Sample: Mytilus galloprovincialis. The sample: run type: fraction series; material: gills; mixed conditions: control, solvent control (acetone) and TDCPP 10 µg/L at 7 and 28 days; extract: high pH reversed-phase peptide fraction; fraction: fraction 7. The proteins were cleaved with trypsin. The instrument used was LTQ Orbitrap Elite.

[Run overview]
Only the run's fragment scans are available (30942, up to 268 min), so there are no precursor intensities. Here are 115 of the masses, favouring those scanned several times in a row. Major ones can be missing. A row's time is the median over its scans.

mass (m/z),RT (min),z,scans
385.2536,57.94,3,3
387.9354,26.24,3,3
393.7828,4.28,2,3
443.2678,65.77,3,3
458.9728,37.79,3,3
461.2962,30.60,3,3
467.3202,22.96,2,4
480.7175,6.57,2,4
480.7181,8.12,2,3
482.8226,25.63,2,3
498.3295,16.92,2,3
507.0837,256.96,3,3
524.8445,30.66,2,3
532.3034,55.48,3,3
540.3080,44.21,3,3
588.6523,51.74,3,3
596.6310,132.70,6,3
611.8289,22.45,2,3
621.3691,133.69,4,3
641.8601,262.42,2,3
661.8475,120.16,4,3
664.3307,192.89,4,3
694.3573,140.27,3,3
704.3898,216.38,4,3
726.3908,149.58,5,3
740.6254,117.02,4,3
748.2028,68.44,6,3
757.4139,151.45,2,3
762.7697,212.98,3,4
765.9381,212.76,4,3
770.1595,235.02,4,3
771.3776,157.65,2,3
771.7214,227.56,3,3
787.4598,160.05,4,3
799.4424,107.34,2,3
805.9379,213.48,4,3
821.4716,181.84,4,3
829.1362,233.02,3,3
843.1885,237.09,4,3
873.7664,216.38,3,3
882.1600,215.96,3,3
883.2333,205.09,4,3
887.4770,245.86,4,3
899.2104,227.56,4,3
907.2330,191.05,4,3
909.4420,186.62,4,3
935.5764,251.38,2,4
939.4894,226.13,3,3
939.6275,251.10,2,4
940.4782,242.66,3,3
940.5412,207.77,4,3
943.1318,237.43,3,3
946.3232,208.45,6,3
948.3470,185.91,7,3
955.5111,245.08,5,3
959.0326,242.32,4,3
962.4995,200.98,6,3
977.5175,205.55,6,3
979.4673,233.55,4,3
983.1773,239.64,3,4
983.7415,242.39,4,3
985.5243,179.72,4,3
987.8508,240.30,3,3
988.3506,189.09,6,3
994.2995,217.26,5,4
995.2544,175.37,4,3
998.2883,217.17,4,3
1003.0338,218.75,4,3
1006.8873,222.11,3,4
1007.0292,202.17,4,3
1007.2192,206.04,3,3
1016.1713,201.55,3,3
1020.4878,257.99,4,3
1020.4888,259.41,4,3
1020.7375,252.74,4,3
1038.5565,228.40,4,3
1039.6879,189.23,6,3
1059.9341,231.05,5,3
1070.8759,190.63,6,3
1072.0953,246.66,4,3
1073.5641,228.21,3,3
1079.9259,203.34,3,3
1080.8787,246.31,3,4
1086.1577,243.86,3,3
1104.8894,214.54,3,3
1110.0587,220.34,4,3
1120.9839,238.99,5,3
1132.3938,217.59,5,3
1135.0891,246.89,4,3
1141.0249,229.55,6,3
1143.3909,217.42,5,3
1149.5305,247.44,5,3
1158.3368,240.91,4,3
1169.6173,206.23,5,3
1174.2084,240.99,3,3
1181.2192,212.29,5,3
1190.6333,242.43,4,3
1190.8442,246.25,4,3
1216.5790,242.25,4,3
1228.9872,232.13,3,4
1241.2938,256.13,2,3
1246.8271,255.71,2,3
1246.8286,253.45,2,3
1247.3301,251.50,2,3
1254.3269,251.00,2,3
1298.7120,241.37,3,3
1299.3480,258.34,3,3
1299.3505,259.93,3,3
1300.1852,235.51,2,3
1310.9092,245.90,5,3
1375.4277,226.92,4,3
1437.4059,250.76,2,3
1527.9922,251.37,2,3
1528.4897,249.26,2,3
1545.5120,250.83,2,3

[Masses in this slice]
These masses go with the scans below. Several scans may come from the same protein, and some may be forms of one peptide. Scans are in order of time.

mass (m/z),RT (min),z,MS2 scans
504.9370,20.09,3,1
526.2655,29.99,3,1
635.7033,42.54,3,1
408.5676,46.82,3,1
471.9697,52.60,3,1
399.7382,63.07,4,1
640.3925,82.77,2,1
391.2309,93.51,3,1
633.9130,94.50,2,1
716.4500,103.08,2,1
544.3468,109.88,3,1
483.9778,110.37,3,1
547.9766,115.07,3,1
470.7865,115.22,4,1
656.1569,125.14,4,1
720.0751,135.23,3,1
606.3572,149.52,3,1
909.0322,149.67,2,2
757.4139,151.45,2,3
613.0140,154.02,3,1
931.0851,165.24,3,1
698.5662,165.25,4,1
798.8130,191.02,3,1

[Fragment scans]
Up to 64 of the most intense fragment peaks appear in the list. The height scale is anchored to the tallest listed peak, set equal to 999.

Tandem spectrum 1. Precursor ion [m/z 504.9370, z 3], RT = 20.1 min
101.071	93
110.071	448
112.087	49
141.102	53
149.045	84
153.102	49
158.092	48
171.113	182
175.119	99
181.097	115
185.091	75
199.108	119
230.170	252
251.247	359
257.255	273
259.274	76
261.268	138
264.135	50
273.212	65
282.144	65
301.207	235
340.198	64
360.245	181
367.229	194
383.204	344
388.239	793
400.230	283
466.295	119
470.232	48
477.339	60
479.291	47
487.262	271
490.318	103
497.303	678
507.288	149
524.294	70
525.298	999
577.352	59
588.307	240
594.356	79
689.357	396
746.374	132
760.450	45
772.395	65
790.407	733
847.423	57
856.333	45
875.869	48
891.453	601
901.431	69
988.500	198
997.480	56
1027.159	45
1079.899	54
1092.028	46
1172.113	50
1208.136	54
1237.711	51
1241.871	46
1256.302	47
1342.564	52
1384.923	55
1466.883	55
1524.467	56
Proposed sequence: (tmt)-ASHPTTTTSPAGR (confidence 0.99)
From: Cilia- and flagella-associated protein 46 (MGAL_10B045638, A0A8B6CHP5)
Peak labels: b3 525.298; b2 388.239; y8 790.407; a3 497.303; y9 891.453; imm(H) 110.071; y7 689.357; y4-17 383.204; y4 400.230; y5 487.262; intact tag 230.170; y6 588.307; b1 301.207; y10 988.500; PT-28 internal 171.113; a2 360.245; b3-18 507.288; PT internal 199.108; PT-18 internal 181.097; y1 175.119; SP internal 185.091; y8-18 772.395; a1 273.212; imm(R-17) 112.087; y1-17 158.092; y5-17 470.232

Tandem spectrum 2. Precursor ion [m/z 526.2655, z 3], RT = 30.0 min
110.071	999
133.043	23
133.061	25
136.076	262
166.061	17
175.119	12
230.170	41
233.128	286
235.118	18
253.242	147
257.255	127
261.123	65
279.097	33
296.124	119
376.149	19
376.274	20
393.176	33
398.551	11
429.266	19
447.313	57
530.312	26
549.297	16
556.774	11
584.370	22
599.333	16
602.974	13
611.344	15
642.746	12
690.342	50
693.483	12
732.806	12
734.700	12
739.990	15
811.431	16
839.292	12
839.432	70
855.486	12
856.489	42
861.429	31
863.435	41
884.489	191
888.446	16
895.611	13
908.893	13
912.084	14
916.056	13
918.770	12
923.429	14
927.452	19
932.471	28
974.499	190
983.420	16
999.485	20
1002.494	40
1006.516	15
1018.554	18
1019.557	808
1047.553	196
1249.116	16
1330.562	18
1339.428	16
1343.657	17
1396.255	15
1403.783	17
Proposed sequence: unassigned

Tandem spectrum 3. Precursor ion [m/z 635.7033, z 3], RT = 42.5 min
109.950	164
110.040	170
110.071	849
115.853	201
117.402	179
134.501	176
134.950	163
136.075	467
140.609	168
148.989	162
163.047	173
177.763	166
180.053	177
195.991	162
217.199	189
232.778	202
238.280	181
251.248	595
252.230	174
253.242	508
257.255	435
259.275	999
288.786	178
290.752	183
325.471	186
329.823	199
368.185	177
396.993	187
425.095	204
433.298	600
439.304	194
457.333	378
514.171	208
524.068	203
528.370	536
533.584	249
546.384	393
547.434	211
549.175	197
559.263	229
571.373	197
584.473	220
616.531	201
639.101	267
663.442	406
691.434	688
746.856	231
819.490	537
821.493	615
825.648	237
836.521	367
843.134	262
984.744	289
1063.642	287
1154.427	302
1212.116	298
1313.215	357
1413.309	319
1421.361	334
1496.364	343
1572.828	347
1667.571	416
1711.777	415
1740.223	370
Proposed sequence: K(tmt)VAYQQHSSTLGK(tmt) (confidence 0.90)
From: Septin (MGAL_10B044968, A0A8B6BFN0)
Peak labels: imm(H) 110.071; b4 691.434; y6 821.493; y2 433.298; b5 819.490; b3 528.370; imm(Y) 136.075; a4 663.442; y3 546.384; b2 457.333

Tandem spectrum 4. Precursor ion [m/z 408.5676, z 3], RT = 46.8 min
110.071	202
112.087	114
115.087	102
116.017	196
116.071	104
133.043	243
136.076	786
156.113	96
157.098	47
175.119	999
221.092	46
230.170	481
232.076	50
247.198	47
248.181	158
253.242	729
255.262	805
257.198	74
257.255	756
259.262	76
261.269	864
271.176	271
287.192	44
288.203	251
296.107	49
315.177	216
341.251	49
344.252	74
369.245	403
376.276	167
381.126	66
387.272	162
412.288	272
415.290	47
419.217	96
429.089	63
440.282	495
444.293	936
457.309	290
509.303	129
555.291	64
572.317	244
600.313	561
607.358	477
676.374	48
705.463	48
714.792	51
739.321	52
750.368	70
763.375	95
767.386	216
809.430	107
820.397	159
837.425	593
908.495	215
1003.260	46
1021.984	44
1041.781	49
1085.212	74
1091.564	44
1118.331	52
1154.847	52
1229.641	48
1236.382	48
Proposed sequence: (tmt)-RAC(cam)YGVLR (confidence 0.99)
From: 40S ribosomal protein S3 (MGAL_10B073729, A0A8B6DCE2)
Peak labels: y1 175.119; y4 444.293; imm(Y) 136.076; b5 837.425; b3-17 600.313; b2-17 440.282; intact tag 230.170; y5 607.358; b2 457.309; y2-17 271.176; y2 288.203; imm(C(cam)) 133.043; y6 767.386; y3 387.272; b5-17 820.397; imm(R-17) 112.087; a5 809.430; b5^2 419.217; b4-17 763.375; y6-17 750.368; C(cam)YG internal 381.126; AC(cam) internal 232.076; GV internal 157.098; YG internal 221.092

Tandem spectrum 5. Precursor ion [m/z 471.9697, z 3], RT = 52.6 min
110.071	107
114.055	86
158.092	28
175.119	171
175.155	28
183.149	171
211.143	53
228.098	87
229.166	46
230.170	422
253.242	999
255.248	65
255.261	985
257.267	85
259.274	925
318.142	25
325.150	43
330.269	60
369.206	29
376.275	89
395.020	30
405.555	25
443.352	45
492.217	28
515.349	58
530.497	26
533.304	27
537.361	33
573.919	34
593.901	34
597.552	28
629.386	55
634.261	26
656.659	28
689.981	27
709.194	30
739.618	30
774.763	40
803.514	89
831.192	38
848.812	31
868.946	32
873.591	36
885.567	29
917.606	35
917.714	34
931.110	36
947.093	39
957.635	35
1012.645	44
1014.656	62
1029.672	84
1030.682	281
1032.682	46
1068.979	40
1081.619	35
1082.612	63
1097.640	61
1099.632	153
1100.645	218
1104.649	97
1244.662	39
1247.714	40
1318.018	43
Proposed sequence: (ac)-ANPISK(tmt)K(tmt)R (confidence 0.25); anything else (confidence 0.75)
From: 40S ribosomal protein S3 (MGAL_10B073729, A0A8B6DCE2), if the peptide is right
Peak labels: intact tag 230.170; y1 175.119; b2 228.098; b1 114.055; y2-17 515.349; b3 325.150; y6^2 593.901; y1-17 158.092

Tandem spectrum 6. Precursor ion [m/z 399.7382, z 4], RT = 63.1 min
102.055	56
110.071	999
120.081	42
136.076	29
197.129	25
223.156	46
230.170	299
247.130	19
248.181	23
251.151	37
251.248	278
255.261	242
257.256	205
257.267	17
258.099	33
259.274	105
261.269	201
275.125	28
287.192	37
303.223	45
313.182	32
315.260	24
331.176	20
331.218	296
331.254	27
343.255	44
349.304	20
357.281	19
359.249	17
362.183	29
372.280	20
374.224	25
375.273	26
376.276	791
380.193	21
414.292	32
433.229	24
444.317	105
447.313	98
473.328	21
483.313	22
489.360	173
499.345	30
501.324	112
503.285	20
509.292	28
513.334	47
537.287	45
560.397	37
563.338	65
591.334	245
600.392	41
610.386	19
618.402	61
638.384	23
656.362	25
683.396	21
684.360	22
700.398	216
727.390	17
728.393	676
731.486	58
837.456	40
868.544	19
Proposed sequence: (tmt)-TPYHHLEIK(tmt) (confidence 0.99)
From: Uncharacterized protein (MGAL_10B041089, A0A8B6EN31)
Peak labels: imm(H) 110.071; y1 376.276; b4 728.393; intact tag 230.170; b1 331.218; b3 591.334; a4 700.398; y2 489.360; a3 563.338; y3 618.402; y4 731.486; imm(E) 102.055; HL-28 internal 223.156; a1 303.223; y3-18 600.392; HL internal 251.151; imm(Y) 136.076; HLE-18 internal 362.183; HH internal 275.125; b5^2 433.229; HLE internal 380.193; HH-28 internal 247.130; y5 868.544; y1-17 359.249

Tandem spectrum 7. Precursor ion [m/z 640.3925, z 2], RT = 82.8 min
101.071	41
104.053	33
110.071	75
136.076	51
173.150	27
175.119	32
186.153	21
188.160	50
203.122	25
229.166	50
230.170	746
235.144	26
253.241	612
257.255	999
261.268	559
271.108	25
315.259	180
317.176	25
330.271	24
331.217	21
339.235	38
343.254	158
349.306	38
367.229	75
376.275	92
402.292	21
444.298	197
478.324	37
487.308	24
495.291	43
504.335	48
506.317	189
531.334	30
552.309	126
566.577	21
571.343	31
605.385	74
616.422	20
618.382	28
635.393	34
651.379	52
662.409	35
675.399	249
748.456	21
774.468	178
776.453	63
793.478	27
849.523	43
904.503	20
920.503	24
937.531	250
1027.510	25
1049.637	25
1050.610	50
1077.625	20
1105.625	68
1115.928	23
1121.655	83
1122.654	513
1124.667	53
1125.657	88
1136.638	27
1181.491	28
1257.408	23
Proposed sequence: (tmt)-IYVGNQK(tmt) (confidence 0.99)
From: protein-glutamine gamma-glutamyltransferase (MGAL_10B019005, A0A8B6HHP6)
Peak labels: intact tag 230.170; y6 937.531; y4 675.399; b2 506.317; a1 315.259; y5 774.468; b1 343.254; y1 376.275; b3 605.385; b5 776.453; imm(Y) 136.076; y2 504.335; imm(Q) 101.071; a2 478.324; b4 662.409; y3 618.382; y6-17 920.503; y2-17 487.308; a5 748.456; b6 904.503

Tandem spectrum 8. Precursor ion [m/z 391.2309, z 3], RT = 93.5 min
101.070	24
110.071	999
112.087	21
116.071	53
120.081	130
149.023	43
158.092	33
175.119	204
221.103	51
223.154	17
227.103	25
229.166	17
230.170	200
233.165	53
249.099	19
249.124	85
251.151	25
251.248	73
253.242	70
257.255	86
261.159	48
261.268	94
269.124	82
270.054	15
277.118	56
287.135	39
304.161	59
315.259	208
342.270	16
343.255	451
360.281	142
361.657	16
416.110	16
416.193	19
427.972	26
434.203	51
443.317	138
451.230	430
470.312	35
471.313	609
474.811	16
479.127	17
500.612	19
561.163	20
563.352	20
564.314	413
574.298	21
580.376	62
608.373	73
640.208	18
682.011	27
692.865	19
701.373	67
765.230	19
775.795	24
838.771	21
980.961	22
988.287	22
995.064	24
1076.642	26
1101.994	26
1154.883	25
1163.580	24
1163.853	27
Proposed sequence: (tmt)-LQHLFER (confidence 0.99)
From: Phosphatidylinositol 4-kinase type 2 (MGAL_10B006427, A0A8B6FSX9)
Peak labels: imm(H) 110.071; b2 471.313; b1 343.255; y3 451.230; y4 564.314; a1 315.259; y1 175.119; intact tag 230.170; a2 443.317; imm(F) 120.081; FE-28 internal 249.124; b3 608.373; y5 701.373; a3 580.376; y2 304.161; FE internal 277.118; LF-28 internal 233.165; y3-17 434.203; LF internal 261.159; y2-17 287.135; y1-17 158.092; HL internal 251.151; imm(Q) 101.070; imm(R-17) 112.087; HL-28 internal 223.154

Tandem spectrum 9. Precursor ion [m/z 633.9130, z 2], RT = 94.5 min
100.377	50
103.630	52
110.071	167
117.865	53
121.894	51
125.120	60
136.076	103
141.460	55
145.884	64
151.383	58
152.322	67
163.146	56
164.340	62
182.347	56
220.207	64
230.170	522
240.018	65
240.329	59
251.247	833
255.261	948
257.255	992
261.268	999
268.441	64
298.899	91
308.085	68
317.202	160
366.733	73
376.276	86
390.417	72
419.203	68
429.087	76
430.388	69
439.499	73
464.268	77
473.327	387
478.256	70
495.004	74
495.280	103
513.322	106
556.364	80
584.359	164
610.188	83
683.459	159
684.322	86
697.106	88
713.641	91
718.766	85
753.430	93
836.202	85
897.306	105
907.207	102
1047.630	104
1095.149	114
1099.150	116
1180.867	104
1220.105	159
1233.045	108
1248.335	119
Proposed sequence: (tmt)-SPVAPIPK(tmt) (confidence 0.90)
From: Tudor domain-containing protein 1/4/6/7 (MGAL_10B088425, A0A8B6GUR4)
Peak labels: intact tag 230.170; y2 473.327; b4 584.359; b1 317.202; y4 683.459; b3 513.322; y1 376.276; a4 556.364

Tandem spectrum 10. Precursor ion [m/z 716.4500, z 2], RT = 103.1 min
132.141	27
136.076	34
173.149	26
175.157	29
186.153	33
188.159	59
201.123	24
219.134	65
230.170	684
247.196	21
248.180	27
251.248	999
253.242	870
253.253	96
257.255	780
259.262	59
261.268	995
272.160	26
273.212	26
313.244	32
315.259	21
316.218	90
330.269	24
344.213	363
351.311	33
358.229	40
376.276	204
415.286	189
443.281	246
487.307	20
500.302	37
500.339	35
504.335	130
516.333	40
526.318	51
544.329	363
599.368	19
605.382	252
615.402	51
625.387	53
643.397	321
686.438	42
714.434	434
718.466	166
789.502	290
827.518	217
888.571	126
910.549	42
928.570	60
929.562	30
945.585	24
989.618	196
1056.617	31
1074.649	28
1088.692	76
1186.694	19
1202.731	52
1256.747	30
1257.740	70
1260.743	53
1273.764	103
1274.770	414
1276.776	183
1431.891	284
Proposed sequence: (tmt)-NVTVALTQK(tmt) (confidence 0.99)
From: aldehyde dehydrogenase (NAD(+)) (MGAL_10B044664, A0A8B6CHV9)
Peak labels: intact tag 230.170; b5 714.434; b1 344.213; b3 544.329; b4 643.397; y5 789.502; precursor 1431.891; y3 605.382; b2 443.281; b6 827.518; y1 376.276; y7 989.618; a2 415.286; y4 718.466; y2 504.335; y6 888.571; a1 316.218; y8 1088.692; b7 928.570; b4-18 625.387; b3-18 526.318; a4 615.402; b7-18 910.549; a5 686.438; a3 516.333; b8 1056.617; TVA internal 272.160; y2-17 487.307

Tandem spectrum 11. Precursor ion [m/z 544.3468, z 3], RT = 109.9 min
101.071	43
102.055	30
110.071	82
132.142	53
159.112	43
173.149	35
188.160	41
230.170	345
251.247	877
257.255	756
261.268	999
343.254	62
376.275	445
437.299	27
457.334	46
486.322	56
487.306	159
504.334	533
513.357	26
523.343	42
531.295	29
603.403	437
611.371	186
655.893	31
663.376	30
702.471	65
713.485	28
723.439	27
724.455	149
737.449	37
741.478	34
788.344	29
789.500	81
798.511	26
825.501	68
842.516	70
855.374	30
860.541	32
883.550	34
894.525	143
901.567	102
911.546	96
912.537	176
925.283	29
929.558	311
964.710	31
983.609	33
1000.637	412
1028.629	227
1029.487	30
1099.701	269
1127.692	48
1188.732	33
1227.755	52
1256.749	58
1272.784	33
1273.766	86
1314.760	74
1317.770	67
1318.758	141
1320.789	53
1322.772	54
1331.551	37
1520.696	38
Proposed sequence: (tmt)-IRELTSVVQK(tmt) (confidence 0.99)
From: 40S ribosomal protein S3 (MGAL_10B073729, A0A8B6DCE2)
Peak labels: y2 504.334; y1 376.275; y3 603.403; a7 1000.637; intact tag 230.170; b6 929.558; a8 1099.701; b7 1028.629; b3-17 611.371; b6-17 912.537; y2-17 487.306; b4-17 724.455; a6 901.567; b6-18 911.546; y5 789.500; b5 842.516; b5-17 825.501; y4 702.471; b1 343.254; y2-18 486.322; b8 1127.692; imm(Q) 101.071; b4 741.478; imm(E) 102.055; a4 713.485

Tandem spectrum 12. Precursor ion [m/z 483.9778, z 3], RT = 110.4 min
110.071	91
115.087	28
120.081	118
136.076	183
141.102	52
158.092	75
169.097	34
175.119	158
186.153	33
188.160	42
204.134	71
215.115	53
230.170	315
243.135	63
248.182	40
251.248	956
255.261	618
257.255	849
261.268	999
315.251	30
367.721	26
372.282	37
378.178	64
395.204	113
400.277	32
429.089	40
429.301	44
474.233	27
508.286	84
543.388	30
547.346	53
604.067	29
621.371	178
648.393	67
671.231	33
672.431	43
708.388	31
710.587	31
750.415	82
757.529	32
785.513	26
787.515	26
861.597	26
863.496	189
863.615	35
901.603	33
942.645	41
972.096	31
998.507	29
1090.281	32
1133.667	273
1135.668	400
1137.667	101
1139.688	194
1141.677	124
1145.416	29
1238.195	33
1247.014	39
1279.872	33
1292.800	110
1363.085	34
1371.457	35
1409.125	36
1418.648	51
Proposed sequence: (tmt)-K(tmt)LELLYGR (confidence 0.99)
From: Protein transport protein Sec31A (MGAL_10B003759, A0A8B6DRZ8)
Peak labels: intact tag 230.170; y7 863.496; imm(Y) 136.076; y5 621.371; y1 175.119; y3 395.204; y4 508.286; y6 750.415; y1-17 158.092; y3-17 378.178; y2-17 215.115; b4 942.645

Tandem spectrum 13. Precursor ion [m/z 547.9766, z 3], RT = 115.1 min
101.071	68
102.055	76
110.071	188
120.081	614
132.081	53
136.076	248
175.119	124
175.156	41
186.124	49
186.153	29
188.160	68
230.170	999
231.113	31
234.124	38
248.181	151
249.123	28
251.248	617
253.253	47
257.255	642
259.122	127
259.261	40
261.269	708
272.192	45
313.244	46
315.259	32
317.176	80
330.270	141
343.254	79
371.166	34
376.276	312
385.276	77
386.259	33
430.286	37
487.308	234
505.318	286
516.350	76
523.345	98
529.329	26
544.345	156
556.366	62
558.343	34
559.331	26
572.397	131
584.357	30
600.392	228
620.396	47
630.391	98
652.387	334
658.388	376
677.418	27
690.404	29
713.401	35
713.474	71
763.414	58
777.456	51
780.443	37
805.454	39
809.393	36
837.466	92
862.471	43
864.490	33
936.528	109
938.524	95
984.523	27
Proposed sequence: K(tmt)WNFGQFEK(tmt) (confidence 0.95)
From: protein-glutamine gamma-glutamyltransferase (MGAL_10B019005, A0A8B6HHP6)
Peak labels: intact tag 230.170; imm(F) 120.081; b3 658.388; y3 652.387; y1 376.276; y2 505.318; y2-18 487.308; b2 544.345; a1 330.270; a3 630.391; y5 837.466; imm(E) 102.055; a2 516.350; imm(Q) 101.071; y4-17 763.414; a4 777.456; b5 862.471; b4 805.454; y4 780.443

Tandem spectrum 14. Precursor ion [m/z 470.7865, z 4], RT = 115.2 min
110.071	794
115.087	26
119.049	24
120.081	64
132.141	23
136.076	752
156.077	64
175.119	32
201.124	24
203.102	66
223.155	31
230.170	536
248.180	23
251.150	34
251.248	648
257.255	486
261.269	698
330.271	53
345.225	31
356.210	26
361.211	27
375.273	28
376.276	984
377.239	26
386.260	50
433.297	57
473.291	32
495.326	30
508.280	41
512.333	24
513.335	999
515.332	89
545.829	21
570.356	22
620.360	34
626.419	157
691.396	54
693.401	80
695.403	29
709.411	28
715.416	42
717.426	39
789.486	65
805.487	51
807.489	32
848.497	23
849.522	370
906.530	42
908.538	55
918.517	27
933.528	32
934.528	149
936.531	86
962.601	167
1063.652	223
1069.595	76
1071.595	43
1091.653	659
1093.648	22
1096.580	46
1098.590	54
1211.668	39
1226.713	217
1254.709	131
Proposed sequence: (tmt)-FK(tmt)DLEYLHK(tmt) (confidence 0.99)
From: Obg-like ATPase 1 (MGAL_10B076908, A0A8B6FBK7)
Peak labels: y2 513.335; y1 376.276; imm(H) 110.071; imm(Y) 136.076; b5 1091.653; intact tag 230.170; b3 849.522; a5 1063.652; a6 1226.713; b4 962.601; y3 626.419; b6 1254.709; y4 789.486; imm(F) 120.081; K(tmt)DLE internal 715.416; LH internal 251.150; b4-17^2 473.291; LH-28 internal 223.155; y2-18 495.326; y5 918.517; b1 377.239

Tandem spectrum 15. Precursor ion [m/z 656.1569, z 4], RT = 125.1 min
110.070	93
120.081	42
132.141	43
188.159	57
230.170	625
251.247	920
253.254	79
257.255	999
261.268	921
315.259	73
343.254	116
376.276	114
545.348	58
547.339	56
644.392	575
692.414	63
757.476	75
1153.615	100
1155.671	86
Proposed sequence: (tmt)-ITTFVK(tmt)EETK(tmt)LPGNK(tmt) (confidence 0.99)
From: D-dopachrome decarboxylase (MGAL_10B089457, A0A8B6GY60)
Peak labels: intact tag 230.170; y4 644.392; b1 343.254; y1 376.276; y5 757.476; a1 315.259; b4 692.414; b3 545.348; y3 547.339; imm(F) 120.081

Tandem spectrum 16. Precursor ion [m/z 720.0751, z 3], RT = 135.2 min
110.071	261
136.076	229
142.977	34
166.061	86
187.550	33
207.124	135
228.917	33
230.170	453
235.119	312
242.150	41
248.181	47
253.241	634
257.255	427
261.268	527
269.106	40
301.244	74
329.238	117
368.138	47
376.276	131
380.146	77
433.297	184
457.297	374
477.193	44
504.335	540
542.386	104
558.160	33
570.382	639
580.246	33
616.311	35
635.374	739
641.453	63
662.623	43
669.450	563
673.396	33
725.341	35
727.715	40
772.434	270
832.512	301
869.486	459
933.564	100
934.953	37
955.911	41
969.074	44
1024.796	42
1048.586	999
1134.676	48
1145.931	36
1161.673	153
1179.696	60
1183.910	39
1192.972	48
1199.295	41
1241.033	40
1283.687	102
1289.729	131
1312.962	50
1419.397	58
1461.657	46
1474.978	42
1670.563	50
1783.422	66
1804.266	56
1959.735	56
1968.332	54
Proposed sequence: (tmt)-VQIVYTDLQPHMAGK(tmt) (confidence 0.99)
From: D-dopachrome decarboxylase (MGAL_10B089457, A0A8B6GY60)
Peak labels: b7 1048.586; y4 635.374; b3 570.382; b4 669.450; y3 504.335; y6 869.486; intact tag 230.170; b2 457.297; PH internal 235.119; b5 832.512; y5 772.434; imm(H) 110.071; imm(Y) 136.076; y2 433.297; b8 1161.673; PH-28 internal 207.124; b9 1289.729; y1 376.276; b1 329.238; a3 542.386; b6 933.564; YTD internal 380.146; a1 301.244; a4 641.453; QI internal 242.150; HM internal 269.106

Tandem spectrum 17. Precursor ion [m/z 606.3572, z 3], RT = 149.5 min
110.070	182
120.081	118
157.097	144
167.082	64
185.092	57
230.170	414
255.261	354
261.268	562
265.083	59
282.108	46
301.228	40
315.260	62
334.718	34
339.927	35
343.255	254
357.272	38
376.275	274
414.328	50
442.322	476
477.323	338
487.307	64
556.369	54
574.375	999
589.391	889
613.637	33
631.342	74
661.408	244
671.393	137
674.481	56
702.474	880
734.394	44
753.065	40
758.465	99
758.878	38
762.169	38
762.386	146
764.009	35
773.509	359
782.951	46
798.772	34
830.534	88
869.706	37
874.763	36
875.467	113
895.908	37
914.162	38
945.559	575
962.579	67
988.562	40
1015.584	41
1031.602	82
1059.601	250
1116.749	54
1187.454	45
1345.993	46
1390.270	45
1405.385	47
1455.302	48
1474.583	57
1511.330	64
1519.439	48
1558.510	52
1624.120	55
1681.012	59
Proposed sequence: (tmt)-LVFLAGDNPSPTK(tmt) (confidence 0.99)
From: protein-glutamine gamma-glutamyltransferase (MGAL_10B019005, A0A8B6HHP6)
Peak labels: y3 574.375; b3 589.391; b4 702.474; b7 945.559; b2 442.322; intact tag 230.170; b5 773.509; y2 477.323; y1 376.275; b1 343.255; b8 1059.601; y4 661.408; PS-28 internal 157.097; imm(F) 120.081; y5 758.465; b6 830.534; a8 1031.602; PS-18 internal 167.082; a1 315.260; PS internal 185.092; a4 674.481; y3-18 556.369; a2 414.328

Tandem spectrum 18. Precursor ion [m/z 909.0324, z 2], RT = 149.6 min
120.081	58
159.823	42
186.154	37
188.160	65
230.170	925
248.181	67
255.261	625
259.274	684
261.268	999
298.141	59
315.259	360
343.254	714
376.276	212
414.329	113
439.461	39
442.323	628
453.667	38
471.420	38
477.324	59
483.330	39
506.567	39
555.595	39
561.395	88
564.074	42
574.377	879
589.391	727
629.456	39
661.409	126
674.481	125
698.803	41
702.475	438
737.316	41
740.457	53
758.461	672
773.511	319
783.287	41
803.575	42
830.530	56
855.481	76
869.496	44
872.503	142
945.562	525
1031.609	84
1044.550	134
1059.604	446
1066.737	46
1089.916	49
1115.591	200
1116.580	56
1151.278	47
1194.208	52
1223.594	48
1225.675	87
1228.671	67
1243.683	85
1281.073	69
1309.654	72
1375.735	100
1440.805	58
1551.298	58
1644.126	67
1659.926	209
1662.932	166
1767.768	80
The same neutral mass as scan 17, at another charge and at about the same time. Recurring here: scan 17's b6, b7, b8, y1, y2, y3, y4 and y5.
Proposed sequence: (tmt)-LVFLAGDNPSPTK(tmt) (confidence 0.99)
From: protein-glutamine gamma-glutamyltransferase (MGAL_10B019005, A0A8B6HHP6)
Peak labels: intact tag 230.170; y3 574.377; b3 589.391; b1 343.254; y5 758.461; b2 442.323; b7 945.562; b8 1059.604; b4 702.475; a1 315.259; b5 773.511; y1 376.276; y9 1115.591; y6 872.503; y8 1044.550; y4 661.409; a4 674.481; a2 414.329; y11 1375.735; a3 561.395; b10-18 1225.675; b10 1243.683; a8 1031.609; y6-17 855.481; y10 1228.671; y2 477.324; imm(F) 120.081; b6 830.530; y5-18 740.457

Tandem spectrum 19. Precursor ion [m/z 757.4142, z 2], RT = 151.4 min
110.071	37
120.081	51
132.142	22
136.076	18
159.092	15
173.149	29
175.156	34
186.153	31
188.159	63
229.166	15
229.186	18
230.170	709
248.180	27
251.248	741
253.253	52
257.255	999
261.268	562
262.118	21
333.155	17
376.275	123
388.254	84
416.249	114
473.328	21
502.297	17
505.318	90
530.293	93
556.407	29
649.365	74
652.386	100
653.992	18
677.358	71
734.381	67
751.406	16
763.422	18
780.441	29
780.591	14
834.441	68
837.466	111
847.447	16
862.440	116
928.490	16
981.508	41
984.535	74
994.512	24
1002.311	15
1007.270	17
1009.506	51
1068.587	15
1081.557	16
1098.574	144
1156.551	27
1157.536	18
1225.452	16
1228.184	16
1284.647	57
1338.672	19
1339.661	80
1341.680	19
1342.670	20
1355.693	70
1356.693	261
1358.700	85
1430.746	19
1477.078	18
Compared with scan 13, this peptide measures about 128.09 Da lighter. Recurring here: scan 13's y1, y2, y3, y4 and y5. Shifted by that mass: that scan's b2 to 416.249 (b1 here), b3 to 530.293 (b2 here), b4 to 677.358 (b3 here), b5 to 734.381 (b4 here).
Proposed sequence: (tmt)-WNFGQFEK(tmt) (confidence 0.99)
From: protein-glutamine gamma-glutamyltransferase (MGAL_10B019005, A0A8B6HHP6)
Peak labels: intact tag 230.170; y7 1098.574; y1 376.275; b5 862.440; b1 416.249; y5 837.466; y3 652.386; b2 530.293; y2 505.318; a1 388.254; a3 649.365; y6 984.535; b3 677.358; a5 834.441; b4 734.381; imm(F) 120.081; b6 1009.506; a6 981.508; y4 780.441; y4-17 763.422; FGQ internal 333.155; a2 502.297; y7-17 1081.557; imm(W) 159.092

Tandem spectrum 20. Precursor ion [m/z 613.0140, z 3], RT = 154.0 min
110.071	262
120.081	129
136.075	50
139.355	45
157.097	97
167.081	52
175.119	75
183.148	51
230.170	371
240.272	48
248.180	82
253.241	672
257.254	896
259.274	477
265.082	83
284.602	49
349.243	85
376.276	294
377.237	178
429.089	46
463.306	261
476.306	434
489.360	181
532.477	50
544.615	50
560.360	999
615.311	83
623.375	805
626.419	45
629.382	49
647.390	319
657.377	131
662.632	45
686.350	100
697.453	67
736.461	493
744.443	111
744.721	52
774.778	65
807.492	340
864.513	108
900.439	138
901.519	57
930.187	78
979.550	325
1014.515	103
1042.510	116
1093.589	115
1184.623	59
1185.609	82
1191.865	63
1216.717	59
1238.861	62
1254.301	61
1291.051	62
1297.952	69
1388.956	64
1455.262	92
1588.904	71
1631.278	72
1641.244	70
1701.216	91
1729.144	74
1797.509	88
Proposed sequence: (tmt)-FVFLAGDNPSPSK(tmt) (confidence 0.99)
From: a variant or close relative of protein-glutamine gamma-glutamyltransferase (MGAL_10B019005, A0A8B6HHP6)
Peak labels: y3 560.360; b3 623.375; b4 736.461; b2 476.306; intact tag 230.170; b5 807.492; b7 979.550; y4 647.390; y1 376.276; y2 463.306; b1 377.237; imm(F) 120.081; b8 1093.589; y5 744.443; b6 864.513; a1 349.243; y4-18 629.382

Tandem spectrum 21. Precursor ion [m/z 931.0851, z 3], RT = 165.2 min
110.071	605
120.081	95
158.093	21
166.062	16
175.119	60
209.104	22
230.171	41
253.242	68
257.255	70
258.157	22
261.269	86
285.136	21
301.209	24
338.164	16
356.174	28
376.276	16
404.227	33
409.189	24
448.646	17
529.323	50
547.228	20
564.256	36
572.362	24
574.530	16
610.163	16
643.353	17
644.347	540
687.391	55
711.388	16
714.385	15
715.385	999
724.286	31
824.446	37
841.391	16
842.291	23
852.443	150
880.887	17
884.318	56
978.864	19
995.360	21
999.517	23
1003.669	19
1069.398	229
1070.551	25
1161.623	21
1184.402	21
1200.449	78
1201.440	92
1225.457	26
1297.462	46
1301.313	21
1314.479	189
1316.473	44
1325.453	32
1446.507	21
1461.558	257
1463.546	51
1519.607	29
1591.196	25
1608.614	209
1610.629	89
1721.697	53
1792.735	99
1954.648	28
Proposed sequence: (tmt)-AVEDAHFALFFNMGQC(cam)C(cam)C(cam)AGTR (confidence 0.99)
From: aldehyde dehydrogenase (NAD(+)) (MGAL_10B044664, A0A8B6CHV9)
Peak labels: b5 715.385; imm(H) 110.071; b4 644.347; y12 1461.558; y9 1069.398; y13 1608.614; y11 1314.479; b6 852.443; y15 1792.735; imm(F) 120.081; y10 1200.449; y1 175.119; y7 884.318; a5 687.391; y14 1721.697; b3 529.323; y11-17 1297.462; intact tag 230.171; a6 824.446; y5 564.256; y4 404.227; y6 724.286; AHF internal 356.174; b8 1070.551; b1 301.209; FFN internal 409.189; b7 999.517; AH internal 209.104; y2-18 258.157; y1-17 158.093; HF internal 285.136; y8-17 995.360; y5-17 547.228

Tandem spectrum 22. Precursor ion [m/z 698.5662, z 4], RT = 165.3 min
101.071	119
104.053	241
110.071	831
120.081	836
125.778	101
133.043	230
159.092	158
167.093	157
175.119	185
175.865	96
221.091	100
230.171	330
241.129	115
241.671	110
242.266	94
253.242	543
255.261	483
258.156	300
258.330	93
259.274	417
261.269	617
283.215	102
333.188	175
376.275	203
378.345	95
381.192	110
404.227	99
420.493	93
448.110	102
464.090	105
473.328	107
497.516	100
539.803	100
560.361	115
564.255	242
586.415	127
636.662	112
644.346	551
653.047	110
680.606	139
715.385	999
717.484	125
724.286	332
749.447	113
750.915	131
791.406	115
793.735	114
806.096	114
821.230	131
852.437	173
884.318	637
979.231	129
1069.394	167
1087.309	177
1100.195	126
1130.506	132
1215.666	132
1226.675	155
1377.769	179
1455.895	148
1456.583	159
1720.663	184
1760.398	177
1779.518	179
The same neutral mass as scan 21, at another charge and at about the same time. Shared peaks include scan 21's b5, b6, y1, y4, y5, y6, y7 and y9.
Proposed sequence: (tmt)-AVEDAHFALFFNMGQC(cam)C(cam)C(cam)AGTR (confidence 0.90)
From: aldehyde dehydrogenase (NAD(+)) (MGAL_10B044664, A0A8B6CHV9)
Peak labels: b5 715.385; imm(F) 120.081; imm(H) 110.071; y7 884.318; b4 644.346; y6 724.286; intact tag 230.171; y2-18 258.156; y5 564.255; imm(M) 104.053; imm(C(cam)) 133.043; y1 175.119; y3 333.188; b6 852.437; y9 1069.394; imm(Q) 101.071; y4 404.227

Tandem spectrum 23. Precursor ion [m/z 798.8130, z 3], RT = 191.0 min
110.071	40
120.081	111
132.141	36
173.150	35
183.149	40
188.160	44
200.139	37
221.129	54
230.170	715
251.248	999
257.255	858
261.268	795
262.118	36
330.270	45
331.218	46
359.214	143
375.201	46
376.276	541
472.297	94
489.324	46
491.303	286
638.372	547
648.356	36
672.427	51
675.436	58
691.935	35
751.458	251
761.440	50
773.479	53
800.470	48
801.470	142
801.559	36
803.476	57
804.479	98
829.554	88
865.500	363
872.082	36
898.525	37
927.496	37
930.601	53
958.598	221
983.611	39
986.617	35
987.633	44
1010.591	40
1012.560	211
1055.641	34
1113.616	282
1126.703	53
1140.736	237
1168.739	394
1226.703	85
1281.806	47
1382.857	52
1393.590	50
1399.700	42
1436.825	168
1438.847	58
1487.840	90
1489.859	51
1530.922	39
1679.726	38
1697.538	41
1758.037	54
Proposed sequence: (tmt)-ELK(tmt)EPLLTFNLFDK(tmt) (confidence 0.99)
From: Rho GTPase-activating protein 12/27 (MGAL_10B013396, A0A8B6CZZ7)
Peak labels: intact tag 230.170; y3 638.372; y1 376.276; b6 1168.739; y5 865.500; y2 491.303; y7 1113.616; y4 751.458; a6 1140.736; b4 958.598; y6 1012.560; y10 1436.825; b1 359.214; imm(F) 120.081; b2 472.297; b3 829.554; y8 1226.703; a4 930.601; b8 1382.857; b7 1281.806; FNL internal 375.201; a1 331.218; FN internal 262.118; a3 801.559; b8^2 691.935; b5 1055.641

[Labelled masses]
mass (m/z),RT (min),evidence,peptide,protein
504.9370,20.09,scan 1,(tmt)-ASHPTTTTSPAGR,Cilia- and flagella-associated protein 46 (A0A8B6CHP5)
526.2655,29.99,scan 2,unknown,-
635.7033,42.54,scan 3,K(tmt)VAYQQHSSTLGK(tmt),Septin (A0A8B6BFN0)
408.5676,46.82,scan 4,(tmt)-RAC(cam)YGVLR,40S ribosomal protein S3 (A0A8B6DCE2)
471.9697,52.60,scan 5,(ac)-ANPISK(tmt)K(tmt)R (only a guess),"40S ribosomal protein S3 (A0A8B6DCE2), if the peptide is right"
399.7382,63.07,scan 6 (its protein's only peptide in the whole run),(tmt)-TPYHHLEIK(tmt),Uncharacterized protein (A0A8B6EN31) (rests on one peptide)
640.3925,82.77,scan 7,(tmt)-IYVGNQK(tmt),protein-glutamine gamma-glutamyltransferase (A0A8B6HHP6)
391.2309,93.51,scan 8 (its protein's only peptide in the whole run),(tmt)-LQHLFER,Phosphatidylinositol 4-kinase type 2 (A0A8B6FSX9) (rests on one peptide)
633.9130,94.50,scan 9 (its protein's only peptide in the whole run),(tmt)-SPVAPIPK(tmt),Tudor domain-containing protein 1/4/6/7 (A0A8B6GUR4) (rests on one peptide)
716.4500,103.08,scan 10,(tmt)-NVTVALTQK(tmt),aldehyde dehydrogenase (NAD(+)) (A0A8B6CHV9)
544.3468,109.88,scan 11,(tmt)-IRELTSVVQK(tmt),40S ribosomal protein S3 (A0A8B6DCE2)
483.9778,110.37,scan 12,(tmt)-K(tmt)LELLYGR,Protein transport protein Sec31A (A0A8B6DRZ8)
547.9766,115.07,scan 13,K(tmt)WNFGQFEK(tmt),protein-glutamine gamma-glutamyltransferase (A0A8B6HHP6)
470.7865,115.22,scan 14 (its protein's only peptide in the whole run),(tmt)-FK(tmt)DLEYLHK(tmt),Obg-like ATPase 1 (A0A8B6FBK7) (rests on one peptide)
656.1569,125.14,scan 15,(tmt)-ITTFVK(tmt)EETK(tmt)LPGNK(tmt),D-dopachrome decarboxylase (A0A8B6GY60)
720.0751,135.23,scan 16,(tmt)-VQIVYTDLQPHMAGK(tmt),D-dopachrome decarboxylase (A0A8B6GY60)
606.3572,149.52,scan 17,(tmt)-LVFLAGDNPSPTK(tmt),protein-glutamine gamma-glutamyltransferase (A0A8B6HHP6)
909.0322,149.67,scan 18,(tmt)-LVFLAGDNPSPTK(tmt),protein-glutamine gamma-glutamyltransferase (A0A8B6HHP6)
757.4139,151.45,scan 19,(tmt)-WNFGQFEK(tmt),protein-glutamine gamma-glutamyltransferase (A0A8B6HHP6)
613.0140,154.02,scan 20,(tmt)-FVFLAGDNPSPSK(tmt),a variant or close relative of protein-glutamine gamma-glutamyltransferase (A0A8B6HHP6)
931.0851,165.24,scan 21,(tmt)-AVEDAHFALFFNMGQC(cam)C(cam)C(cam)AGTR,aldehyde dehydrogenase (NAD(+)) (A0A8B6CHV9)
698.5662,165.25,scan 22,(tmt)-AVEDAHFALFFNMGQC(cam)C(cam)C(cam)AGTR,aldehyde dehydrogenase (NAD(+)) (A0A8B6CHV9)
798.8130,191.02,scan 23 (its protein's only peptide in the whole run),(tmt)-ELK(tmt)EPLLTFNLFDK(tmt),Rho GTPase-activating protein 12/27 (A0A8B6CZZ7) (rests on one peptide)

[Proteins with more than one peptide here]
- Scans 4 and 11: 2 peptides of 40S ribosomal protein S3 (MGAL_10B073729, A0A8B6DCE2). These scans cover residues 66-75 and 119-126 of its 243 residues. Scan 5 may belong here too.
- Scans 7, 13, 17, 18, 19 and 20: 5 peptides of protein-glutamine gamma-glutamyltransferase (MGAL_10B019005, A0A8B6HHP6) or of its close relatives.
- Scans 10, 21 and 22: 2 peptides of aldehyde dehydrogenase (NAD(+)) (MGAL_10B044664, A0A8B6CHV9). These scans cover residues 156-177 and 348-356 of its 358 residues.
- Scans 15 and 16: 2 peptides of D-dopachrome decarboxylase (MGAL_10B089457, A0A8B6GY60). These scans cover residues 80-109 of its 111 residues.